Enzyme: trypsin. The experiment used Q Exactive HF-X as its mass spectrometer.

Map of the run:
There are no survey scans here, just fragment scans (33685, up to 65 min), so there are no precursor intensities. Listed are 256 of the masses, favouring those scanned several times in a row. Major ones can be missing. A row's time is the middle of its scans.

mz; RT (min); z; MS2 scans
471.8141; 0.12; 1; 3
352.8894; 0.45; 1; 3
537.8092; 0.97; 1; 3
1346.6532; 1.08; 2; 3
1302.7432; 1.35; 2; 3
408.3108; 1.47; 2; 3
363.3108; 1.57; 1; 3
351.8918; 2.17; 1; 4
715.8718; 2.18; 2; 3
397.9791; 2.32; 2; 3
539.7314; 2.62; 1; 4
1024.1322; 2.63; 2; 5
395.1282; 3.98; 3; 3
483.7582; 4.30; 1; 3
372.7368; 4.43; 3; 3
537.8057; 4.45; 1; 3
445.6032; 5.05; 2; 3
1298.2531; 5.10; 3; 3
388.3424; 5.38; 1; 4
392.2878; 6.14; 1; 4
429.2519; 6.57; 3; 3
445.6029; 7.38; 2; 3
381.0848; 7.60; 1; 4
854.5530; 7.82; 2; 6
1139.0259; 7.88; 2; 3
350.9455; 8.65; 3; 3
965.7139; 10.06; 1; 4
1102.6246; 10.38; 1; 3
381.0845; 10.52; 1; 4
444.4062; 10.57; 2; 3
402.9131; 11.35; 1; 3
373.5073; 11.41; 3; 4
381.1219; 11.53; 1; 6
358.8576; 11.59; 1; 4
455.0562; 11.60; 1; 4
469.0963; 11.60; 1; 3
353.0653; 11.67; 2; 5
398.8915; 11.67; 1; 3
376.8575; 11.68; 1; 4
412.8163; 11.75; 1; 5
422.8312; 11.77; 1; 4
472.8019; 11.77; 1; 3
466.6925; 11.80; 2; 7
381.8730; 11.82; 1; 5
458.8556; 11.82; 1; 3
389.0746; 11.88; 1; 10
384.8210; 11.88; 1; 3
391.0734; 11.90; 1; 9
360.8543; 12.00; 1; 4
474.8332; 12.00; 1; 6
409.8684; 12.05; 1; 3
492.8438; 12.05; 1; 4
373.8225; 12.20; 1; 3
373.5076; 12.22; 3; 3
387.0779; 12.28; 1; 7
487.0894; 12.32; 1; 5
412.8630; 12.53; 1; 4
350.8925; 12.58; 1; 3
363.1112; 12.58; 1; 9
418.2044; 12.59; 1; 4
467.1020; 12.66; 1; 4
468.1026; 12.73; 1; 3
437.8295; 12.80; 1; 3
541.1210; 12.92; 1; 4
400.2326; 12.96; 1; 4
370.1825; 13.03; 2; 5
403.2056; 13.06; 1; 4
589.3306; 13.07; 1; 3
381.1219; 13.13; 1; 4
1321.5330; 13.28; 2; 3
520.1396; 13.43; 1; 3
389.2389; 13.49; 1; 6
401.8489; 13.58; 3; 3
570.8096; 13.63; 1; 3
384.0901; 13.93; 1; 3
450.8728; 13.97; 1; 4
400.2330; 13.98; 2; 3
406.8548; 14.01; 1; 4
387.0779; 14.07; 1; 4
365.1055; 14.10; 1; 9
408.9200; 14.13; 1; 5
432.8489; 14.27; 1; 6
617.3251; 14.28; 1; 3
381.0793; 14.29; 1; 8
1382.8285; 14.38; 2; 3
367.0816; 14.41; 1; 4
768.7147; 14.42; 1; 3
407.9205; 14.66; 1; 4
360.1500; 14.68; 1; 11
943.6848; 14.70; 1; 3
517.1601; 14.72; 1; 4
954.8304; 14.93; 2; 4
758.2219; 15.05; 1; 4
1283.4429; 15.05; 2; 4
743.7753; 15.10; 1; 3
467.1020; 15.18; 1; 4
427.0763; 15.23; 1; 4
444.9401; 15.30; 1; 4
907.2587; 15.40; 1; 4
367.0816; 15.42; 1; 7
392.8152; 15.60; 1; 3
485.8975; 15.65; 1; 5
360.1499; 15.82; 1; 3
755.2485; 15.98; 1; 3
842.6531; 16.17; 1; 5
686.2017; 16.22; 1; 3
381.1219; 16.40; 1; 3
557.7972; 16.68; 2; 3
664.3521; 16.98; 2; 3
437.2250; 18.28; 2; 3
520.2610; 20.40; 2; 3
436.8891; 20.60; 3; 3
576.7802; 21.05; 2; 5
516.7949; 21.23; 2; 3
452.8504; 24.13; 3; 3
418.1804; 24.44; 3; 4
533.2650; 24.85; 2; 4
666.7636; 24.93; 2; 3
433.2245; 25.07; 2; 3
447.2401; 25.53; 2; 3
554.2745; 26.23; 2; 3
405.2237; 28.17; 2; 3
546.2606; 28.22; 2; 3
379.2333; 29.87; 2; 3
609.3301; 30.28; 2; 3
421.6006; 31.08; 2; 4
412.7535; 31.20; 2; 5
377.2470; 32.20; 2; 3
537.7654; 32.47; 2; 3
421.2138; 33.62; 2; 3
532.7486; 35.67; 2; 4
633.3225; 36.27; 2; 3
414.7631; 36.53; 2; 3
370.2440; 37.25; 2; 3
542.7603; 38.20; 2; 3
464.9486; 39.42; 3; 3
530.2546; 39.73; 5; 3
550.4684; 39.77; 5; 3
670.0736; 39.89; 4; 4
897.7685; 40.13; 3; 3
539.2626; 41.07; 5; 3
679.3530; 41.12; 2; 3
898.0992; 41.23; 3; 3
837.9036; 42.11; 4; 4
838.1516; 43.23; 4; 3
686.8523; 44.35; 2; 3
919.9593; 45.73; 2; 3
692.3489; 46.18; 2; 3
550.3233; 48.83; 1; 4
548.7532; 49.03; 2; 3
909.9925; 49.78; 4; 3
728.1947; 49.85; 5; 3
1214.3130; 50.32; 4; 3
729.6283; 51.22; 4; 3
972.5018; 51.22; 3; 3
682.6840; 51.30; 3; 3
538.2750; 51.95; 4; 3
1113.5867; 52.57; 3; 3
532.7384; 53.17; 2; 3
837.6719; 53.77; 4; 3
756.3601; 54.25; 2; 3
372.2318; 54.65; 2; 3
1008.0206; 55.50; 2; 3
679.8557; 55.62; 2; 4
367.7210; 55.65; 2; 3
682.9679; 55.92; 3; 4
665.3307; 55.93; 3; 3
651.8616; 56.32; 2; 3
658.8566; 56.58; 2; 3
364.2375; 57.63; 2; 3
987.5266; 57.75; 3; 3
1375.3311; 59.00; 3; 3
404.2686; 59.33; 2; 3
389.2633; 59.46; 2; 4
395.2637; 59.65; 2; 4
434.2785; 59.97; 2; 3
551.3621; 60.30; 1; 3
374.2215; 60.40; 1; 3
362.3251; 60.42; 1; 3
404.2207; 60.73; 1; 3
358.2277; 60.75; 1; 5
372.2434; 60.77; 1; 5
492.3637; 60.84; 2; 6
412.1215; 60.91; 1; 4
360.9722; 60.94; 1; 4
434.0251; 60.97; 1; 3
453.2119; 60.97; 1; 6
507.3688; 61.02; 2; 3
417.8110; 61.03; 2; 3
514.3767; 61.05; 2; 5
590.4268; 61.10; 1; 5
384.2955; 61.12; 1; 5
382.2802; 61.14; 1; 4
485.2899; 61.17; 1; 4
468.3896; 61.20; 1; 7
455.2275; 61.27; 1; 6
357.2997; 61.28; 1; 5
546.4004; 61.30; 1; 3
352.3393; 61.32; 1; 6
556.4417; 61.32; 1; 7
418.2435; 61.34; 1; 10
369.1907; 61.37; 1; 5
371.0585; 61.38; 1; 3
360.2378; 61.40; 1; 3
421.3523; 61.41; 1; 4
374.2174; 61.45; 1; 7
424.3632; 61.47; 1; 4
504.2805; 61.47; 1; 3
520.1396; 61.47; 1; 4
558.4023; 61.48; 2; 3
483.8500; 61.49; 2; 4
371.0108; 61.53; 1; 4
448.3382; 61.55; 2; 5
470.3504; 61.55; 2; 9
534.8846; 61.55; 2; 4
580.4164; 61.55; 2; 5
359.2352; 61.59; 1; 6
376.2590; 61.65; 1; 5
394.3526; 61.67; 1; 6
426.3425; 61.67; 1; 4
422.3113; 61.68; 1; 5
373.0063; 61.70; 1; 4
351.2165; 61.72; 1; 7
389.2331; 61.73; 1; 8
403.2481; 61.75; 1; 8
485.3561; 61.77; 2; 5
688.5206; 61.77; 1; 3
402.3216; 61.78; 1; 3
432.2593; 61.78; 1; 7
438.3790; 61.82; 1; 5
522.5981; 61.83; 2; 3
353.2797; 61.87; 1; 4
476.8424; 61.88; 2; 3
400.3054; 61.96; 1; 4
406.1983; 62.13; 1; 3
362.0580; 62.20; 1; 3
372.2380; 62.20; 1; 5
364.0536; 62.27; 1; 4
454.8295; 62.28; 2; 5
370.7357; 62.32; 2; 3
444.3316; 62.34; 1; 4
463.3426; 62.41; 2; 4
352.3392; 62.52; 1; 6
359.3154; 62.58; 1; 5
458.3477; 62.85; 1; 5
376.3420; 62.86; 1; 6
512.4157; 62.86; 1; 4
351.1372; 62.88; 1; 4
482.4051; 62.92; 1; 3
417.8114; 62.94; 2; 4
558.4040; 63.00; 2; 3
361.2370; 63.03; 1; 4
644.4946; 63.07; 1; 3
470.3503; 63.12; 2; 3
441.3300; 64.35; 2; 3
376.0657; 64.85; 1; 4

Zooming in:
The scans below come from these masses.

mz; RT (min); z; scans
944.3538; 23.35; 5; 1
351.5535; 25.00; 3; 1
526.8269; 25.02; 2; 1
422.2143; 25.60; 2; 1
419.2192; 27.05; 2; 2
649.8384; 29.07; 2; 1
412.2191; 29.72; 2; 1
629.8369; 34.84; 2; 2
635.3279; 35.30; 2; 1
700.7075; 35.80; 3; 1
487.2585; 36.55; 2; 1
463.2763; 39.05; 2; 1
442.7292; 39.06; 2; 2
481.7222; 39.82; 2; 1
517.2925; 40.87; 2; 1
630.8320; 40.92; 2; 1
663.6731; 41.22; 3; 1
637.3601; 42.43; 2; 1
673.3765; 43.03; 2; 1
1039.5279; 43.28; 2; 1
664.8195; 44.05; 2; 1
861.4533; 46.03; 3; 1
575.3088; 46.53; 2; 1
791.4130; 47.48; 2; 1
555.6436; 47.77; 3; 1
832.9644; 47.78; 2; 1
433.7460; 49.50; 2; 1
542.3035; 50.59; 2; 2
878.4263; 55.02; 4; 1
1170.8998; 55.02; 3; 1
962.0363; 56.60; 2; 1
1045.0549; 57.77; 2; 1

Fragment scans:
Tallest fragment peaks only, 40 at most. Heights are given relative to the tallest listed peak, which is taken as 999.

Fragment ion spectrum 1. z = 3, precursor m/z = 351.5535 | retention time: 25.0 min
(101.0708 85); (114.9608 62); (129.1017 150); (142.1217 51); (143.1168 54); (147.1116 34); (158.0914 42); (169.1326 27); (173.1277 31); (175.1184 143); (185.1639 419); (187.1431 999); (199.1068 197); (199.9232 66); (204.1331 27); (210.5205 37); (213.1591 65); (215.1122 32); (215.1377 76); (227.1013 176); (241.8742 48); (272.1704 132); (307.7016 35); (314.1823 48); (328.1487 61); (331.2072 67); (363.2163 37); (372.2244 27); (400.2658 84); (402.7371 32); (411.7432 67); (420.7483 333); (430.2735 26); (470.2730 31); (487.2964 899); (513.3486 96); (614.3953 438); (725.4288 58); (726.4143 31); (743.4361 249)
Candidate peptides:
#1 IVPETLKPR 99%
Peak assignments:
ion	m/z
y_1-NH3	158.0914
y_1	175.1184
a_2	185.1639
internal TL-CO	187.1431
internal PE-CO	199.1068
b_2	213.1591
internal TL	215.1377
internal PE	227.1013
y_2	272.1704
y_5++	307.7016
internal PET	328.1487
y_6-H2O++	363.2163
y_6++	372.2244
y_3	400.2658
y_7-H2O++	411.7432
y_7++	420.7483
y_4	513.3486
y_5	614.3953
y_6-H2O	725.4288
y_6-NH3	726.4143
y_6	743.4361

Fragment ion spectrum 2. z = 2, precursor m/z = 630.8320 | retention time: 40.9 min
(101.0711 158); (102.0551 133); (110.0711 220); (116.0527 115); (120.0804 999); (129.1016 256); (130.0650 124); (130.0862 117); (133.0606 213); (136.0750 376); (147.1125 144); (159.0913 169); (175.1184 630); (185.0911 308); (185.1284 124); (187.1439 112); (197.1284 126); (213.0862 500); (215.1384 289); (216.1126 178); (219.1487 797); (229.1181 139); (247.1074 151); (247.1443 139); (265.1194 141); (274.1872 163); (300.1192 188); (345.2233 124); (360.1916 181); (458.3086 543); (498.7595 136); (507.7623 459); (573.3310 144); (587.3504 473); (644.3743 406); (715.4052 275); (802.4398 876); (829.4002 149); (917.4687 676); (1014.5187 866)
Candidate peptides:
#1 FVPDSAADLGIR 99%
Peak assignments:
ion	m/z
F immonium	120.0804
y_1	175.1184
internal PD-CO	185.0911
internal VP	197.1284
internal PD	213.0862
a_2	219.1487
internal DL	229.1181
b_2	247.1443
internal PDS	300.1192
y_3	345.2233
y_4	458.3086
y_10-H2O++	498.7595
y_10++	507.7623
y_5	573.3310
y_6	644.3743
y_7	715.4052
y_8	802.4398
y_9	917.4687
y_10	1014.5187

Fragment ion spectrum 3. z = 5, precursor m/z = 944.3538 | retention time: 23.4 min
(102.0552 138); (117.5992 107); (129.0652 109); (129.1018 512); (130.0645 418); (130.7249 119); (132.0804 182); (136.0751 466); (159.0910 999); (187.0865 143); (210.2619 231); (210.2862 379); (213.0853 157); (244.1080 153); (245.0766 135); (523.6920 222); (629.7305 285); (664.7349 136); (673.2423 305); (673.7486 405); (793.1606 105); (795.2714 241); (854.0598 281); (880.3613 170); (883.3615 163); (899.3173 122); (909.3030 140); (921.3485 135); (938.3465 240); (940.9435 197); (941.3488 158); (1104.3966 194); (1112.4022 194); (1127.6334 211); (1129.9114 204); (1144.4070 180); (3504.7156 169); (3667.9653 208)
Candidate peptides: no confident match

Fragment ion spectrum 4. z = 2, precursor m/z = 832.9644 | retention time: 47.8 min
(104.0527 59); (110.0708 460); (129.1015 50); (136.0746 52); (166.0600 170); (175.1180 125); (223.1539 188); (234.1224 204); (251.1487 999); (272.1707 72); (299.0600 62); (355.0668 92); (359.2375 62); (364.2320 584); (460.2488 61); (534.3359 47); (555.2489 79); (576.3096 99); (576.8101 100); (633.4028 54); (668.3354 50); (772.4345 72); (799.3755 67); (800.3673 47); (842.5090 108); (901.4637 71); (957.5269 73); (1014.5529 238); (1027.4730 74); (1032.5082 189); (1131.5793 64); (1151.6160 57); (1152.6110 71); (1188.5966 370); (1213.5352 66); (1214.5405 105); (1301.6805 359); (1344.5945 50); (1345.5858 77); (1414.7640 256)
Candidate peptides:
#1 LHILGVMEQAISTPR 99%
Peak assignments:
ion	m/z
M immonium	104.0527
H immonium	110.0708
y_1	175.1180
a_2	223.1539
b_2	251.1487
y_2	272.1707
b_3	364.2320
y_4	460.2488
b_5	534.3359
b_6	633.4028
y_8	901.4637
y_9	1032.5082
y_10	1131.5793
y_11	1188.5966
y_12	1301.6805
y_13	1414.7640

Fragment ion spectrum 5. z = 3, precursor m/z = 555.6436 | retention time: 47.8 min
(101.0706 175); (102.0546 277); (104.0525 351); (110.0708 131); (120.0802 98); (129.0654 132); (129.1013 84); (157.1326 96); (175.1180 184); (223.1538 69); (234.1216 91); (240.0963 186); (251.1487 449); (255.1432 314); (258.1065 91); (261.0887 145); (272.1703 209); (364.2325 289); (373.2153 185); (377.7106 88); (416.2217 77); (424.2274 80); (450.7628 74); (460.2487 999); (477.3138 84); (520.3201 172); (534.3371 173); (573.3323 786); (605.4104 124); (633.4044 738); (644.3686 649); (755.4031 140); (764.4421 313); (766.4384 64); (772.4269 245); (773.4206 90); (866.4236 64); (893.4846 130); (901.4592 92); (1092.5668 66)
Same neutral mass as scan 4, at another charge and at about the same time. Recurring here: that scan's b_2, b_3, b_5, b_6, y_1, y_2 and y_4.
Candidate peptides:
#1 LHILGVMEQAISTPR 99%
Peak assignments:
ion	m/z
Q immonium	101.0706
E immonium	102.0546
M immonium	104.0525
H immonium	110.0708
y_1	175.1180
a_2	223.1538
internal EQ-H2O	240.0963
b_2	251.1487
y_2-NH3	255.1432
internal EQ	258.1065
internal ME	261.0887
y_2	272.1703
b_3	364.2325
y_3	373.2153
y_7-H2O++	377.7106
y_4	460.2487
b_4	477.3138
b_5	534.3371
y_5	573.3323
a_6	605.4104
b_6	633.4044
y_6	644.3686
y_7-NH3	755.4031
b_7	764.4421
y_7	772.4269
b_8	893.4846

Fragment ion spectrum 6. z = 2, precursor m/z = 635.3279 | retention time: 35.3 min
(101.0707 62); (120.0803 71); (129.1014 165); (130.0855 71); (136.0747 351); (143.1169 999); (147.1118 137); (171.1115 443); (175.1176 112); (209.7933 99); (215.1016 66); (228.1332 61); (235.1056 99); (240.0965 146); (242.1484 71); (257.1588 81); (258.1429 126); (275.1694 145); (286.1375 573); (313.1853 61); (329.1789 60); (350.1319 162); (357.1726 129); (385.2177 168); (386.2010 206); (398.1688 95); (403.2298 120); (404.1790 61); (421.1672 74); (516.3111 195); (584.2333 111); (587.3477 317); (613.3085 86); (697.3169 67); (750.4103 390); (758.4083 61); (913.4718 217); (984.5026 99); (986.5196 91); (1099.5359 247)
Candidate peptides:
#1 AVDAYYALQQK 99%
Peak assignments:
ion	m/z
Q immonium	101.0707
y_1-H2O	129.1014
y_1-NH3	130.0855
Y immonium	136.0747
a_2	143.1169
y_1	147.1118
b_2	171.1115
internal VD	215.1016
internal AY	235.1056
internal LQ	242.1484
y_2-H2O	257.1588
a_3	258.1429
y_2	275.1694
b_3	286.1375
internal ALQ	313.1853
a_4	329.1789
internal DAY	350.1319
b_4	357.1726
y_3-H2O	385.2177
y_3-NH3	386.2010
internal AYY	398.1688
y_3	403.2298
y_4	516.3111
y_5	587.3477
y_6	750.4103
y_7	913.4718
y_8	984.5026
y_9	1099.5359

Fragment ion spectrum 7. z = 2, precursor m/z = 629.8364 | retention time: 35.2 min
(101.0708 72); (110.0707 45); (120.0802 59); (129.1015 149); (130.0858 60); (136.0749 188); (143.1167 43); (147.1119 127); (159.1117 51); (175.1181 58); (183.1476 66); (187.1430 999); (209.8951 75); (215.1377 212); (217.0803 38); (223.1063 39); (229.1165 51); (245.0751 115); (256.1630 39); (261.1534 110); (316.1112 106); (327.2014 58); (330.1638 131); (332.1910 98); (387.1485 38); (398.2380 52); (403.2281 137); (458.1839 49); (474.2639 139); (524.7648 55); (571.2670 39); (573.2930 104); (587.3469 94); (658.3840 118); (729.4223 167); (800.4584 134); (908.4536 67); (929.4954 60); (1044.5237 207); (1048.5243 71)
Candidate peptides:
#1 TLDEAAALAAANK 99%
Peak assignments:
ion	m/z
y_1-H2O	129.1015
y_1-NH3	130.0858
y_1	147.1119
a_2	187.1430
b_2	215.1377
internal DE-CO	217.0803
internal LD	229.1165
internal DE	245.0751
internal AAL	256.1630
y_2	261.1534
internal DEA	316.1112
internal AAAL	327.2014
b_3	330.1638
y_3	332.1910
internal DEAA	387.1485
y_4	403.2281
y_5	474.2639
y_6	587.3469
y_7	658.3840
y_8	729.4223
y_9	800.4584
y_10	929.4954
y_11	1044.5237

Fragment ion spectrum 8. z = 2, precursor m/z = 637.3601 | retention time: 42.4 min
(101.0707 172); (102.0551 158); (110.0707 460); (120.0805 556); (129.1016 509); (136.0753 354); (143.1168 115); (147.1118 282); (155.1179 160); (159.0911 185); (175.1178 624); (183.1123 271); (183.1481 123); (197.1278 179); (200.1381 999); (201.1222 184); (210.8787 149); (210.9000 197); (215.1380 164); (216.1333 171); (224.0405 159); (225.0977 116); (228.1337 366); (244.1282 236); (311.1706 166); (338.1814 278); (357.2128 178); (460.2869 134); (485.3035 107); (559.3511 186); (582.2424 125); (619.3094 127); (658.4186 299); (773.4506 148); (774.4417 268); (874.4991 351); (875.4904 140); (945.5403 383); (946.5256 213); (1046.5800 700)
Candidate peptides:
#1 NLTATDVVTAIR 99%
Peak assignments:
ion	m/z
y_1	175.1178
internal VT-H2O	183.1123
internal LT-H2O	197.1278
a_2	200.1381
internal VT	201.1222
internal LT	215.1380
b_2	228.1337
b_3-H2O	311.1706
y_4	460.2869
y_5	559.3511
y_6	658.4186
y_7	773.4506
y_8	874.4991
y_9	945.5403
y_10	1046.5800

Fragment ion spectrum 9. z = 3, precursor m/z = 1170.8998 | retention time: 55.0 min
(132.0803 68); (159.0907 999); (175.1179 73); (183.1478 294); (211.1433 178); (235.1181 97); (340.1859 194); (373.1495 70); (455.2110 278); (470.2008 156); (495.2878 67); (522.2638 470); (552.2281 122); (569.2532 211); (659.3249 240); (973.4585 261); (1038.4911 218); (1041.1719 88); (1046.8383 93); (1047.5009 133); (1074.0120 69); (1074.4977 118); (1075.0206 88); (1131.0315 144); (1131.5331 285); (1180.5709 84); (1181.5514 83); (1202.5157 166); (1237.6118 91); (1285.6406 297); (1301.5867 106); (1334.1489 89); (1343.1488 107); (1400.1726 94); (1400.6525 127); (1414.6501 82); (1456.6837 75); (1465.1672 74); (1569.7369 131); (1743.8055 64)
Candidate peptides:
#1 GEWPLEDNPLVNAPHVQAELVNDWQHPYSR 90%
Peak assignments:
ion	m/z
W immonium	159.0907
y_1	175.1179
internal PL-CO	183.1478
internal PL	211.1433
internal PH	235.1181
internal PLE	340.1859
b_3	373.1495
internal PLED	455.2110
b_4	470.2008
internal PLVNA	495.2878
y_4	522.2638
internal PLEDN	569.2532
y_5	659.3249
y_7	973.4585
y_17++	1038.4911
y_27+++	1046.8383
y_18++	1074.0120
y_19++	1131.0315
y_19++ isotope	1131.5331
y_20++	1180.5709
y_9	1202.5157
y_22++	1285.6406
y_10	1301.5867
y_23-NH3++	1334.1489
y_24++	1400.1726
y_27++	1569.7369

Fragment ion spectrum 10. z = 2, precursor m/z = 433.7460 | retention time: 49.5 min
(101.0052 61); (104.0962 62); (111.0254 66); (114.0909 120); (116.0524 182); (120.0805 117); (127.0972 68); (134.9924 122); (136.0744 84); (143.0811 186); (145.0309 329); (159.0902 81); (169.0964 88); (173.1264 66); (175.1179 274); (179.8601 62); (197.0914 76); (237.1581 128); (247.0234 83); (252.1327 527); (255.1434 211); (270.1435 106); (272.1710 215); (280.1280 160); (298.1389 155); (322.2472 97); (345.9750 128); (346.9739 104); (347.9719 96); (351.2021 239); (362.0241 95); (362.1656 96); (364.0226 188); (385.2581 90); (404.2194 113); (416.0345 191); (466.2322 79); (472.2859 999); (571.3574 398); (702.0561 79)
Candidate peptides:
#1 LSGHSLPR 65%
Peak assignments:
ion	m/z
a_2	173.1264
y_1	175.1179
y_2-NH3	255.1434
y_2	272.1710
y_3	385.2581
y_4	472.2859

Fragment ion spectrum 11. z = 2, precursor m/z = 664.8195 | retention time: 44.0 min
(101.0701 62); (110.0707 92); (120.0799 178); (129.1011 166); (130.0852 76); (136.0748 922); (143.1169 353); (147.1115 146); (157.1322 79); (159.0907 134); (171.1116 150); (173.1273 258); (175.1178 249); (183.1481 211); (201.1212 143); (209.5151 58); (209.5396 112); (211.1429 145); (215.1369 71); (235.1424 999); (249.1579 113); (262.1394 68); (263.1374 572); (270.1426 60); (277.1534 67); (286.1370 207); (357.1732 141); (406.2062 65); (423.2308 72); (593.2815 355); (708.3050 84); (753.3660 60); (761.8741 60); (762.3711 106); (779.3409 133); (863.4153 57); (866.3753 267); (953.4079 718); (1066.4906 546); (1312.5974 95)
Candidate peptides:
#1 VYLSSADWMTR 99%
Peak assignments:
ion	m/z
Y immonium	136.0748
W immonium	159.0907
internal LS-CO	173.1273
y_1	175.1178
internal LS	201.1212
a_2	235.1424
internal YL-CO	249.1579
b_2	263.1374
internal YL	277.1534
y_4	593.2815
y_5	708.3050
y_6	779.3409
y_7	866.3753
y_8	953.4079
y_9	1066.4906
Probable second peptide in the scan: GIDALPLTGQYTHYSLDK, 3+, precursor 664.68. Ions: y_1 147.1115, b_2 171.1116, y_2 262.1394, b_3 286.1370, b_4 357.1732, y_6 762.3711, y_7 863.4153

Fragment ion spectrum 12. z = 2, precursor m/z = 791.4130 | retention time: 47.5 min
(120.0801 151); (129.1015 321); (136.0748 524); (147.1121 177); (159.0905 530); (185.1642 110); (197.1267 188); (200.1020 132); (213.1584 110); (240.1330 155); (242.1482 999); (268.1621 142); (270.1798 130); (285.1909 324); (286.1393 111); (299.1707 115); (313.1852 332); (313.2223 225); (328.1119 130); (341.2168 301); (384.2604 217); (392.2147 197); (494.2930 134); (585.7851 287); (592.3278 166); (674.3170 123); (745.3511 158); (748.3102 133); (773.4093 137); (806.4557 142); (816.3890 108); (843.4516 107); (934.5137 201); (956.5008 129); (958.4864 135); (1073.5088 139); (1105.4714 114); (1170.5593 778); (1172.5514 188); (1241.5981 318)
Candidate peptides:
#1 AGLVAPDDTTFAYLK 99%
Peak assignments:
ion	m/z
F immonium	120.0801
y_1-H2O	129.1015
Y immonium	136.0748
y_1	147.1121
internal LV-CO	185.1642
internal LV	213.1584
b_3	242.1482
internal VAP	268.1621
internal GLV	270.1798
a_4	313.2223
internal PDD	328.1119
b_4	341.2168
y_4	494.2930
y_10++	585.7851
y_7	843.4516
y_8	958.4864
y_9	1073.5088
y_10	1170.5593
y_11	1241.5981

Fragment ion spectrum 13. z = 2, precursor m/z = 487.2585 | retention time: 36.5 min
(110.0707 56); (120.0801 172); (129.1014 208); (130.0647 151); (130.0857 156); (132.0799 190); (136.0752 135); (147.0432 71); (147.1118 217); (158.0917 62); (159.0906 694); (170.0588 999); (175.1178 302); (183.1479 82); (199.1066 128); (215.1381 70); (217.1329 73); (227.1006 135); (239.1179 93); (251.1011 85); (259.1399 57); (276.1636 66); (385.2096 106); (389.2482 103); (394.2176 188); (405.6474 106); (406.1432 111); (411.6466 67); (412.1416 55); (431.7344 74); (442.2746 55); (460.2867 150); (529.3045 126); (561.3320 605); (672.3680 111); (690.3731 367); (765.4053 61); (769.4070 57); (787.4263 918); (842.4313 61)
Candidate peptides:
#1 WPETALTR 99%
Peak assignments:
ion	m/z
y_1-NH3	158.0917
W immonium	159.0906
y_1	175.1178
internal PE-CO	199.1066
internal LT	215.1381
internal PE	227.1006
y_2-NH3	259.1399
y_2	276.1636
y_7-H2O++	385.2096
y_3	389.2482
y_7++	394.2176
y_4-H2O	442.2746
y_4	460.2867
y_5	561.3320
y_6-H2O	672.3680
y_6	690.3731
y_7	787.4263

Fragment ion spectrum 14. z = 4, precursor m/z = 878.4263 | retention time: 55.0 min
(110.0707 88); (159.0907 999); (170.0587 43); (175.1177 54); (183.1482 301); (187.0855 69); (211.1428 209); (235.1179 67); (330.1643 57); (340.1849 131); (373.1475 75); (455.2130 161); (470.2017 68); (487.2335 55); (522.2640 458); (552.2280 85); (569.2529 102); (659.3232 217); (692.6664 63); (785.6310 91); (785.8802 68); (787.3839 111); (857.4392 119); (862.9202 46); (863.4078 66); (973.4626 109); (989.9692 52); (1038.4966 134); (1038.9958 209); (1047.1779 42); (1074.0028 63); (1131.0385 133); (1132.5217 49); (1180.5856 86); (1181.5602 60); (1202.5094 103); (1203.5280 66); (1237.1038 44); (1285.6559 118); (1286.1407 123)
Same neutral mass as scan 9, in a different charge state and at about the same time. Shared peaks include that scan's y_5, y_7, y_9, y_17++, y_18++, y_19++, y_20++ and y_22++.
Candidate peptides:
#1 GEWPLEDNPLVNAPHVQAELVNDWQHPYSR 90%
Peak assignments:
ion	m/z
H immonium	110.0707
W immonium	159.0907
y_1	175.1177
internal PL-CO	183.1482
internal PL	211.1428
internal PH	235.1179
y_5++	330.1643
internal PLE	340.1849
b_3	373.1475
internal PLED	455.2130
b_4	470.2017
y_7++	487.2335
y_4	522.2640
internal PLEDN	569.2529
y_5	659.3232
y_17+++	692.6664
y_6	787.3839
y_22+++	857.4392
y_14-H2O++	862.9202
y_14-NH3++	863.4078
y_7	973.4626
y_16++	989.9692
y_17++	1038.4966
y_17++ isotope	1038.9958
y_18++	1074.0028
y_19++	1131.0385
y_20++	1180.5856
y_9	1202.5094
y_21++	1237.1038
y_22++	1285.6559

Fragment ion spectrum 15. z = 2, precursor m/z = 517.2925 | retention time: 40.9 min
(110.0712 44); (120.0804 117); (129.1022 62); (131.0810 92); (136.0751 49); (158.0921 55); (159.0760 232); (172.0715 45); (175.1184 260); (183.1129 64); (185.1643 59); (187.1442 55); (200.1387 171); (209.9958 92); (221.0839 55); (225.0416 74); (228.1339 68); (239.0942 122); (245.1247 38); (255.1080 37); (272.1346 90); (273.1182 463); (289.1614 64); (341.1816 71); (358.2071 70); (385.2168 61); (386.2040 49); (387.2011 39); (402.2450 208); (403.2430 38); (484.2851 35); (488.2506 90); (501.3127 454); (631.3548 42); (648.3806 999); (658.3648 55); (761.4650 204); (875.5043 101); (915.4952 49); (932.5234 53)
Candidate peptides:
#1 TGNIFVLNR 99%
Peak assignments:
ion	m/z
F immonium	120.0804
a_2	131.0810
y_1-NH3	158.0921
b_2	159.0760
internal GN	172.0715
y_1	175.1184
internal NI-CO	200.1387
internal NI	228.1339
a_3	245.1247
b_3-H2O	255.1080
y_2-NH3	272.1346
b_3	273.1182
y_2	289.1614
a_4	358.2071
y_3-NH3	385.2168
b_4	386.2040
y_3	402.2450
y_4-NH3	484.2851
y_4	501.3127
y_5-NH3	631.3548
y_5	648.3806
y_6	761.4650
y_7	875.5043
y_8-NH3	915.4952
y_8	932.5234

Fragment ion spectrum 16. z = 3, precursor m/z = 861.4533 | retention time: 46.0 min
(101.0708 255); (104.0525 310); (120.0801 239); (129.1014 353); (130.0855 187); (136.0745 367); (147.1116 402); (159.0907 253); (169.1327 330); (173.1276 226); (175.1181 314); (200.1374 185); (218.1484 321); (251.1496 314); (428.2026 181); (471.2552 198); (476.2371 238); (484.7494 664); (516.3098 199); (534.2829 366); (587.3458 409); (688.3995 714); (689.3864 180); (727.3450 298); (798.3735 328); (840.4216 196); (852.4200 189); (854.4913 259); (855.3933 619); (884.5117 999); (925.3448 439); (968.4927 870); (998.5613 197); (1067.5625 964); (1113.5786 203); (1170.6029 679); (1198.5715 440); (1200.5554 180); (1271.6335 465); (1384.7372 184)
Candidate peptides:
#1 LHQQGYQLVMLTGDNPVTANAIAK 99%
Peak assignments:
ion	m/z
Q immonium	101.0708
M immonium	104.0525
y_1-H2O	129.1014
y_1-NH3	130.0855
Y immonium	136.0745
y_1	147.1116
y_2-H2O	200.1374
y_2	218.1484
b_2	251.1496
b_7++	428.2026
b_8-NH3++	476.2371
b_8++	484.7494
y_5	516.3098
b_9++	534.2829
y_6	587.3458
y_7	688.3995
b_6	727.3450
b_7	855.3933
y_9	884.5117
b_8	968.4927
y_10	998.5613
b_9	1067.5625
y_11	1113.5786
y_12	1170.6029
y_13	1271.6335
y_14	1384.7372

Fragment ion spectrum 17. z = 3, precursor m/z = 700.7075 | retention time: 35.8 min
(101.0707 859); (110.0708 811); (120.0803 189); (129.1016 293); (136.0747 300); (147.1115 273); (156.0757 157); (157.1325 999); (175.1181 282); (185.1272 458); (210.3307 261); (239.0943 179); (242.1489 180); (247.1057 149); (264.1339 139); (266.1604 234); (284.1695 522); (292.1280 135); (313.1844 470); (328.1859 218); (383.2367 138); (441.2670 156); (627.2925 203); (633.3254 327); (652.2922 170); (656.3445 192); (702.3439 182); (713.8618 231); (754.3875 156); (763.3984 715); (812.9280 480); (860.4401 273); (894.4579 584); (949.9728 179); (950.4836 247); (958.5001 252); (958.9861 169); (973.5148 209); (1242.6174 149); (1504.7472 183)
Candidate peptides:
#1 ALQYVVDND[Methyl]RDSLTIVHK 35%
#2 ALQYVVDNDRD[Methyl]SLTIVHK 35%
#3 ALQYVVDNDR[Methyl]DSLTIVHK 15%
Peak assignments, assuming the first:
ion	m/z
Q immonium	101.0707
H immonium	110.0708
y_1-H2O	129.1016
Y immonium	136.0747
y_1	147.1115
a_2	157.1325
b_2	185.1272
internal LQ	242.1489
internal QY-CO	264.1339
y_2-H2O	266.1604
y_2	284.1695
internal QY	292.1280
b_3	313.1844
y_3	383.2367
y_11++	656.3445
y_12++	713.8618
y_13-H2O++	754.3875
y_13++	763.3984
y_14++	812.9280
y_15++	894.4579
y_16-NH3++	949.9728

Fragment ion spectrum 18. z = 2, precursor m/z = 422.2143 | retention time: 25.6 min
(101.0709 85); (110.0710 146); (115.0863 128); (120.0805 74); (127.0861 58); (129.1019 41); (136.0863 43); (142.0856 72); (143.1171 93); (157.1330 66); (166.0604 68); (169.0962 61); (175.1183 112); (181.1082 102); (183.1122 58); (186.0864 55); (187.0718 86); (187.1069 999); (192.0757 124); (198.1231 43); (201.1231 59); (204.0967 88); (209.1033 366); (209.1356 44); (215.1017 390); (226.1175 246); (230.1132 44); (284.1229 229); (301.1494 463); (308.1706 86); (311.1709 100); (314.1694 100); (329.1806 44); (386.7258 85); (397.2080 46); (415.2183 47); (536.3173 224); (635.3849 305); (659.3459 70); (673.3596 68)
Candidate peptides:
#1 DVVTQPQG 98%
Peak assignments:
ion	m/z
Q immonium	101.0709
internal VT-H2O	183.1122
y_2-H2O	186.0864
y_2-NH3	187.0718
a_2	187.1069
internal QP-CO	198.1231
internal VT	201.1231
y_2	204.0967
b_2	215.1017
internal QP	226.1175
internal TQ	230.1132
y_3-NH3	284.1229
y_3	301.1494
internal VTQ-H2O	311.1709
b_3	314.1694
internal VTQ	329.1806
b_4-H2O	397.2080
b_4	415.2183

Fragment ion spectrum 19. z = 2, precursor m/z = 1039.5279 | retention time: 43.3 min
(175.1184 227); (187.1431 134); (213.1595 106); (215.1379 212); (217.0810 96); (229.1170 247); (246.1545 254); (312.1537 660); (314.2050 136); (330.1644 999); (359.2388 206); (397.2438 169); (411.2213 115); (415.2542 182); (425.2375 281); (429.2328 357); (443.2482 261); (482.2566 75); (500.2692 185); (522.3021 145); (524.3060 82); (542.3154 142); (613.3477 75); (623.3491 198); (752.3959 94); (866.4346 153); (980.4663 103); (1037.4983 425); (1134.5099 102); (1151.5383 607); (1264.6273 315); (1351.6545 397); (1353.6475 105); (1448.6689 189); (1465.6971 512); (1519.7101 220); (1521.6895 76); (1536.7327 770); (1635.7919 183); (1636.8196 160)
Candidate peptides:
#1 IDTLVANSLNGNNETYLAR 99%
Peak assignments:
ion	m/z
y_1	175.1184
internal TL-CO	187.1431
internal LV	213.1595
internal TL	215.1379
internal DT	217.0810
b_2	229.1170
y_2	246.1545
b_3-H2O	312.1537
internal TLV	314.2050
b_3	330.1644
y_3	359.2388
a_4	415.2542
b_4-H2O	425.2375
internal DTLV	429.2328
b_4	443.2482
y_4	522.3021
b_5-H2O	524.3060
b_5	542.3154
b_6	613.3477
y_5	623.3491
y_6	752.3959
y_7	866.4346
y_8	980.4663
y_9	1037.4983
y_10-NH3	1134.5099
y_10	1151.5383
y_11	1264.6273
y_12	1351.6545
y_13-NH3	1448.6689
y_13	1465.6971
y_14-NH3	1519.7101
y_14	1536.7327
y_15	1635.7919

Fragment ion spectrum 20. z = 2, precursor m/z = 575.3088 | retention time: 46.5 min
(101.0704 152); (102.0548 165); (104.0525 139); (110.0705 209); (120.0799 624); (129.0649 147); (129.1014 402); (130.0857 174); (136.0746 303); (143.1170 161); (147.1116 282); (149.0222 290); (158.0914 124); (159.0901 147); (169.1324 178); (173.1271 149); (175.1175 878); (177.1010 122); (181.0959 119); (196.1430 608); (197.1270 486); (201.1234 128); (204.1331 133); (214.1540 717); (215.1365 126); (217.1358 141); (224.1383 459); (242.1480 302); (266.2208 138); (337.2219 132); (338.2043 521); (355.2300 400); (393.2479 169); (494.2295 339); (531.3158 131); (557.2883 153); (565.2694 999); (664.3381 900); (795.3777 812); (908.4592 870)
Candidate peptides:
#1 QLLMVAGFDR 99%
Peak assignments:
ion	m/z
a_1	101.0704
M immonium	104.0525
F immonium	120.0799
internal AG	129.0649
y_1-NH3	158.0914
y_1	175.1175
a_2	214.1540
b_2-H2O	224.1383
b_2	242.1480
b_3-H2O	337.2219
b_3-NH3	338.2043
b_3	355.2300
y_4	494.2295
y_5	565.2694
y_6	664.3381
y_7	795.3777
y_8	908.4592

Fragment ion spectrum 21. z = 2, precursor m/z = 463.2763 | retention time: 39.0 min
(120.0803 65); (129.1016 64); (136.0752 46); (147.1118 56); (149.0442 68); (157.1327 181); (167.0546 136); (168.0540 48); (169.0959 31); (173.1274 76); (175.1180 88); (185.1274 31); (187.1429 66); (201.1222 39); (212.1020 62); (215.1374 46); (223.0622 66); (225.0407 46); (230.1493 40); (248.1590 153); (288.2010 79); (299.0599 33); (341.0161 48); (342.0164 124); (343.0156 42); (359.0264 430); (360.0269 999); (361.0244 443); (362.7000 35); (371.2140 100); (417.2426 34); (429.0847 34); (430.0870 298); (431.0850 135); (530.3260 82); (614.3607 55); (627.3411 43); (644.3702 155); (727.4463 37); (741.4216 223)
Candidate peptides:
#1 AIPNLELR 95%
Peak assignments:
ion	m/z
a_2	157.1327
y_1	175.1180
b_2	185.1274
y_2	288.2010
y_6-NH3++	362.7000
y_6++	371.2140
y_3	417.2426
y_4	530.3260
y_5-NH3	627.3411
y_5	644.3702
y_6	741.4216

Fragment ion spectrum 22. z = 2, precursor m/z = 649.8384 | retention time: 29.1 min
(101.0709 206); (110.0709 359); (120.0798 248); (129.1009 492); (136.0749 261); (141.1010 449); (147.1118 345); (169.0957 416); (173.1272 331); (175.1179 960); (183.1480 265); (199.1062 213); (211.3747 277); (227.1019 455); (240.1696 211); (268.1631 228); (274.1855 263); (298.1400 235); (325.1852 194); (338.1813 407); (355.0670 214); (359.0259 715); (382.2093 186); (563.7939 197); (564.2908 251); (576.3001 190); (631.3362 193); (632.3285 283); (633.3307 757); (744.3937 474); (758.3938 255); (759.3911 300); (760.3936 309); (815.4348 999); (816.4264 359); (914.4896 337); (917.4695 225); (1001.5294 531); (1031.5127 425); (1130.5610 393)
Candidate peptides:
#1 APESVAAQQLER 99%
Peak assignments:
ion	m/z
Q immonium	101.0709
a_2	141.1010
b_2	169.0957
y_1	175.1179
b_3	298.1400
y_6	744.3937
y_7	815.4348
y_8	914.4896
y_9	1001.5294
y_10	1130.5610

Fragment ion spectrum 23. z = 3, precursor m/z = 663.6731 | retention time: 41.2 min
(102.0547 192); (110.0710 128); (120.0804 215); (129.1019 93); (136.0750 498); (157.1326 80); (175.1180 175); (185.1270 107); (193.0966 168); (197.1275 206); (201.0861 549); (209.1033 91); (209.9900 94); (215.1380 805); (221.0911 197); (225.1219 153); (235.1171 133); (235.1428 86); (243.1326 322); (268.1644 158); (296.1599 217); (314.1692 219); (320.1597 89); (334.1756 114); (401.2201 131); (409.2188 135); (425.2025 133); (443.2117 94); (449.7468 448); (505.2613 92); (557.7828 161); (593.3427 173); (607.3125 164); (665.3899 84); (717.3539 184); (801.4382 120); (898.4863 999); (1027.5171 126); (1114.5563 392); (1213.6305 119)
Candidate peptides:
#1 ELAELGYVSEPHAAIAYR 99%
Peak assignments:
ion	m/z
a_1	102.0547
H immonium	110.0710
Y immonium	136.0750
internal LA-CO	157.1326
y_1	175.1180
internal LA	185.1270
internal GY-CO	193.0966
internal AE	201.0861
internal HA	209.1033
a_2	215.1380
internal GY	221.0911
b_2-H2O	225.1219
internal PH	235.1171
b_2	243.1326
b_3-H2O	296.1599
b_3	314.1692
internal GYV	320.1597
internal LGY	334.1756
y_7++	401.2201
y_3	409.2188
b_4-H2O	425.2025
b_4	443.2117
y_8++	449.7468
y_9-H2O++	505.2613
y_10++	557.7828
y_5	593.3427
y_11++	607.3125
y_13++	717.3539
y_7	801.4382
y_8	898.4863
y_9	1027.5171
y_10	1114.5563
y_11	1213.6305

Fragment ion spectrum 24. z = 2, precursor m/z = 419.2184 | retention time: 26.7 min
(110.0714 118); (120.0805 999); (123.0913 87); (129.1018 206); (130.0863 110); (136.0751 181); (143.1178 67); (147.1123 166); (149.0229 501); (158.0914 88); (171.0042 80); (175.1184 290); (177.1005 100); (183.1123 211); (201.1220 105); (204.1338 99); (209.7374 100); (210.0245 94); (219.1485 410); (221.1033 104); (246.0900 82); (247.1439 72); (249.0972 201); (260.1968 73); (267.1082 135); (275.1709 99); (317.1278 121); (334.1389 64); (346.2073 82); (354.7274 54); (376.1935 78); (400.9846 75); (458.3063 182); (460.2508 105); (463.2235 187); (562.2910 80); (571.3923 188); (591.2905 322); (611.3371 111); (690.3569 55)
Candidate peptides:
#1 FVMNAAGK 99%
Peak assignments:
ion	m/z
F immonium	120.0805
y_1-H2O	129.1018
y_1-NH3	130.0863
y_1	147.1123
y_2	204.1338
a_2	219.1485
b_2	247.1439
y_3	275.1709
internal MNA	317.1278
y_4	346.2073
y_5	460.2508
y_6	591.2905
y_7	690.3569

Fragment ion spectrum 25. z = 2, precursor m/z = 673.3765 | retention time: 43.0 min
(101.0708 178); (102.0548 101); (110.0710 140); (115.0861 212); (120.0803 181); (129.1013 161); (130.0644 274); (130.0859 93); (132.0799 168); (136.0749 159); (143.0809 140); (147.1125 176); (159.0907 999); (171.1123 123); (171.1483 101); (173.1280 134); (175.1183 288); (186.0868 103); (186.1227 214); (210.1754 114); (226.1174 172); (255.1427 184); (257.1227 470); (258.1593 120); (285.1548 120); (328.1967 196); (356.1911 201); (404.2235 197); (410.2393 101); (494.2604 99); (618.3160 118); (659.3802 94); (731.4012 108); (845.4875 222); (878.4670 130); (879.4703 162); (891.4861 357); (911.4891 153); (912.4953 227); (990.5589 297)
Candidate peptides:
#1 AANVVGVQIEFAK 99%
Peak assignments:
ion	m/z
Q immonium	101.0708
E immonium	102.0548
a_2	115.0861
F immonium	120.0803
y_1-H2O	129.1013
y_1-NH3	130.0859
b_2	143.0809
y_1	147.1125
b_3	257.1227
internal ANV	285.1548
a_4	328.1967
b_4	356.1911
y_4	494.2604
y_8	891.4861
y_9	990.5589

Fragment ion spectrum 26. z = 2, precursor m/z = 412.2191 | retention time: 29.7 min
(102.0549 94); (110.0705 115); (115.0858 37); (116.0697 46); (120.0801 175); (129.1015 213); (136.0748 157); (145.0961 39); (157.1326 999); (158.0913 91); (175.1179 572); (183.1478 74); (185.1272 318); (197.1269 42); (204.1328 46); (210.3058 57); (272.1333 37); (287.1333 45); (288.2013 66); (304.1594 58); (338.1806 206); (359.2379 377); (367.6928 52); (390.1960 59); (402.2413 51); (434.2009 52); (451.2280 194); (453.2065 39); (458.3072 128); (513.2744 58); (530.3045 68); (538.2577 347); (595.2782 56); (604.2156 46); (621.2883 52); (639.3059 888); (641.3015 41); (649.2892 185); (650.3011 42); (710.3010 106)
Candidate peptides:
#1 ALTSFER 85%
Peak assignments:
ion	m/z
E immonium	102.0549
F immonium	120.0801
a_2	157.1326
y_1-NH3	158.0913
y_1	175.1179
b_2	185.1272
y_2-NH3	287.1333
y_2	304.1594
y_6-H2O++	367.6928
y_3-NH3	434.2009
y_3	451.2280
y_4	538.2577
y_5	639.3059

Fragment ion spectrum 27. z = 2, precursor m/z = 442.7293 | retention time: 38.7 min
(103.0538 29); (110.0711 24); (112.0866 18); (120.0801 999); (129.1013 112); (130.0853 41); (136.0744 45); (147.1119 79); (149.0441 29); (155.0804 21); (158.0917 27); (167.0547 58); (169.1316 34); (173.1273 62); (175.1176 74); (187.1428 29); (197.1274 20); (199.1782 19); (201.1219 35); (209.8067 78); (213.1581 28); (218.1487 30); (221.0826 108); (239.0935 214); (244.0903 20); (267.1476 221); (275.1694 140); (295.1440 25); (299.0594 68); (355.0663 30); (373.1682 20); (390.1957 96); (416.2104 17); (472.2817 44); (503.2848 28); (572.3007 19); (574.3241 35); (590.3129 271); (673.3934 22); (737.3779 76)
Candidate peptides:
#1 FFSIDGAK 99%
Peak assignments:
ion	m/z
F immonium	120.0801
y_1-H2O	129.1013
y_1-NH3	130.0853
y_1	147.1119
y_2-NH3	201.1219
y_2	218.1487
internal DGA	244.0903
a_2	267.1476
y_3	275.1694
b_2	295.1440
y_4-NH3	373.1682
y_4	390.1957
y_5	503.2848
y_6-H2O	572.3007
y_6	590.3129
y_7	737.3779

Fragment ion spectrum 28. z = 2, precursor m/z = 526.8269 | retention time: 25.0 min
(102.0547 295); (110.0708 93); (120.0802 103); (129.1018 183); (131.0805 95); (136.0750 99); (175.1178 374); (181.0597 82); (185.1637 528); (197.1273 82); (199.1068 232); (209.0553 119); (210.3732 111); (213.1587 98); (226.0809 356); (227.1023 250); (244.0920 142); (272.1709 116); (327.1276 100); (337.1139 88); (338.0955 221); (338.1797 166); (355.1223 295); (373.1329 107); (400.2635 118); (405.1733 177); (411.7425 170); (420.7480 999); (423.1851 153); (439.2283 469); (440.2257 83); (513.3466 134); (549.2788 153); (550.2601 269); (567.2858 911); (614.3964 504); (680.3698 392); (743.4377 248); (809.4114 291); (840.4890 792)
The same neutral mass as scan 1, in a different charge state and at about the same time. The peaks in common include that scan's b_2, y_1, y_2, y_3, y_4, y_5, y_6 and y_7++.
Candidate peptides:
#1 IVPETLKPR 99%
Peak assignments:
ion	m/z
E immonium	102.0547
y_1	175.1178
a_2	185.1637
internal VP	197.1273
internal PE-CO	199.1068
b_2	213.1587
internal PE	227.1023
y_2	272.1709
y_3	400.2635
y_7-H2O++	411.7425
y_7++	420.7480
y_4	513.3466
y_5	614.3964
y_6	743.4377
y_7	840.4890

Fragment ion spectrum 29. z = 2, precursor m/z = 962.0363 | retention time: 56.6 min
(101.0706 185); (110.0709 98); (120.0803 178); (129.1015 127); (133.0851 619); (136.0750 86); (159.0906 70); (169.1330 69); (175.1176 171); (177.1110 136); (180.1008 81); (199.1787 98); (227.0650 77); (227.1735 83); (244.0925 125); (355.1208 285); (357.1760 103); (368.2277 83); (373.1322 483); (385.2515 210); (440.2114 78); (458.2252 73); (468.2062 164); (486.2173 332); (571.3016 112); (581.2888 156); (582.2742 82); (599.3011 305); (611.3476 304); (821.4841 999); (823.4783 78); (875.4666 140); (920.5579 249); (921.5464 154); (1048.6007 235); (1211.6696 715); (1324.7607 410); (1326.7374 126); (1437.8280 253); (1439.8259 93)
Candidate peptides:
#1 EDQILIYQVPIPEPLR 99%
Peak assignments:
ion	m/z
Q immonium	101.0706
Y immonium	136.0750
y_1	175.1176
internal IL-CO	199.1787
b_2-H2O	227.0650
internal IL	227.1735
internal DQ	244.0925
b_3-H2O	355.1208
internal DQI	357.1760
y_3-NH3	368.2277
b_3	373.1322
y_3	385.2515
a_4	458.2252
b_4-H2O	468.2062
b_4	486.2173
a_5	571.3016
b_5-H2O	581.2888
b_5-NH3	582.2742
b_5	599.3011
y_5	611.3476
y_7	821.4841
y_8	920.5579
y_9	1048.6007
y_10	1211.6696
y_11	1324.7607
y_12	1437.8280

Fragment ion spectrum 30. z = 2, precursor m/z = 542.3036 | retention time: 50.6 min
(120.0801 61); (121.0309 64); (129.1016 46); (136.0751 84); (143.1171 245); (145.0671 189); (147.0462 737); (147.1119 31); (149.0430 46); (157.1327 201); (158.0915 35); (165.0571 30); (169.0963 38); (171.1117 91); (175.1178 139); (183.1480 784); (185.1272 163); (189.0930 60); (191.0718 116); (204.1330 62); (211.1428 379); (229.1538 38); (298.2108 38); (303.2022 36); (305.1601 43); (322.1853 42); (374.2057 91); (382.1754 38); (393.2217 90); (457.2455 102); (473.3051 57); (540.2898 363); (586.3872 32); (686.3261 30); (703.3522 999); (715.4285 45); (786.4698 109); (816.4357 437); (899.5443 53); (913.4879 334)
Candidate peptides:
#1 VAPLYFAFR 99%
Peak assignments:
ion	m/z
F immonium	120.0801
Y immonium	136.0751
a_2	143.1171
y_1-NH3	158.0915
internal AP	169.0963
b_2	171.1117
y_1	175.1178
internal PL-CO	183.1480
internal PL	211.1428
y_2-NH3	305.1601
y_2	322.1853
internal PLY	374.2057
internal YFA	382.1754
y_3	393.2217
y_7++	457.2455
y_4	540.2898
y_5-NH3	686.3261
y_5	703.3522
y_6	816.4357
y_7	913.4879

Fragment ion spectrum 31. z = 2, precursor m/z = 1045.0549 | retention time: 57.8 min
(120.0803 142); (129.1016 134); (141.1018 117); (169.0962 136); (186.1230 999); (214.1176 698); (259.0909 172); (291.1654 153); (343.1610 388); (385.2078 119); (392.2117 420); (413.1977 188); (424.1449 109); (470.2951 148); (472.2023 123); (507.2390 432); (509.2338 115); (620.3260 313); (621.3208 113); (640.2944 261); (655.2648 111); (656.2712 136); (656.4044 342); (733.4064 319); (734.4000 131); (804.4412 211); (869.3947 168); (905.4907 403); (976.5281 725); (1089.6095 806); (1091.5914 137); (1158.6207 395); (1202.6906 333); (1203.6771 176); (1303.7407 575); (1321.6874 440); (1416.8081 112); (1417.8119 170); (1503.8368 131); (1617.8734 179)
Candidate peptides: no confident match

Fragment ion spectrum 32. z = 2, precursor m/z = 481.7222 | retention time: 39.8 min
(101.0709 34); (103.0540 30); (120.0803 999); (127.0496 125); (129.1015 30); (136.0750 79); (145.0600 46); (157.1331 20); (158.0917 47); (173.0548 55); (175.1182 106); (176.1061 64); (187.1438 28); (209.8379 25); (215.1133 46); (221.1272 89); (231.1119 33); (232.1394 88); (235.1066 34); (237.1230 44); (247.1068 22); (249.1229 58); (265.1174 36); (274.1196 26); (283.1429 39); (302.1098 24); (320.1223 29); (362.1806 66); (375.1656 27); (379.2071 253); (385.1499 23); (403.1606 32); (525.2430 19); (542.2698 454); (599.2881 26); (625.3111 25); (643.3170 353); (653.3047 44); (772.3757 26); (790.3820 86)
Candidate peptides:
#1 GDFTYFGR 99%
Peak assignments:
ion	m/z
F immonium	120.0803
Y immonium	136.0750
a_2	145.0600
y_1-NH3	158.0917
b_2	173.0548
y_1	175.1182
y_2-NH3	215.1133
internal FT-CO	221.1272
internal FT-H2O	231.1119
y_2	232.1394
internal TY-CO	237.1230
internal TY-H2O	247.1068
internal FT	249.1229
internal TY	265.1174
b_3-H2O	302.1098
b_3	320.1223
y_3-NH3	362.1806
y_3	379.2071
b_4-H2O	403.1606
y_4-NH3	525.2430
y_4	542.2698
y_5-H2O	625.3111
y_5	643.3170
y_6-H2O	772.3757
y_6	790.3820

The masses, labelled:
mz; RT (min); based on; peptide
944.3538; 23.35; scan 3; unknown
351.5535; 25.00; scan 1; IVPETLKPR
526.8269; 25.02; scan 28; IVPETLKPR
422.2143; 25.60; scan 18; DVVTQPQG
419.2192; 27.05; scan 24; FVMNAAGK
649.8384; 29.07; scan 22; APESVAAQQLER
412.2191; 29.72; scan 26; ALTSFER
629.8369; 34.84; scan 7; TLDEAAALAAANK
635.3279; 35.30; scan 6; AVDAYYALQQK
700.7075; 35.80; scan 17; ALQYVVDND[Methyl]RDSLTIVHK (site uncertain)
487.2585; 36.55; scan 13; WPETALTR
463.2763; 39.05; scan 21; AIPNLELR
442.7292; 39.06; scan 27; FFSIDGAK
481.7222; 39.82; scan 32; GDFTYFGR
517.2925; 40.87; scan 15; TGNIFVLNR
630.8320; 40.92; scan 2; FVPDSAADLGIR
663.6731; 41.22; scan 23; ELAELGYVSEPHAAIAYR
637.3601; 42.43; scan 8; NLTATDVVTAIR
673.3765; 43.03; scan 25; AANVVGVQIEFAK
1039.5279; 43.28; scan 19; IDTLVANSLNGNNETYLAR
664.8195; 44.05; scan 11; VYLSSADWMTR
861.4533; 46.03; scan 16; LHQQGYQLVMLTGDNPVTANAIAK
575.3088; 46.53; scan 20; QLLMVAGFDR
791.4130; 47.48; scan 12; AGLVAPDDTTFAYLK
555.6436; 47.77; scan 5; LHILGVMEQAISTPR
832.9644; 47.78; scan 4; LHILGVMEQAISTPR
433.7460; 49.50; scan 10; LSGHSLPR (uncertain)
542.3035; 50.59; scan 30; VAPLYFAFR
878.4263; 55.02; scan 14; GEWPLEDNPLVNAPHVQAELVNDWQHPYSR
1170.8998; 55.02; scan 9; GEWPLEDNPLVNAPHVQAELVNDWQHPYSR
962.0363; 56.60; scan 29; EDQILIYQVPIPEPLR
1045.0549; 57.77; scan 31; unknown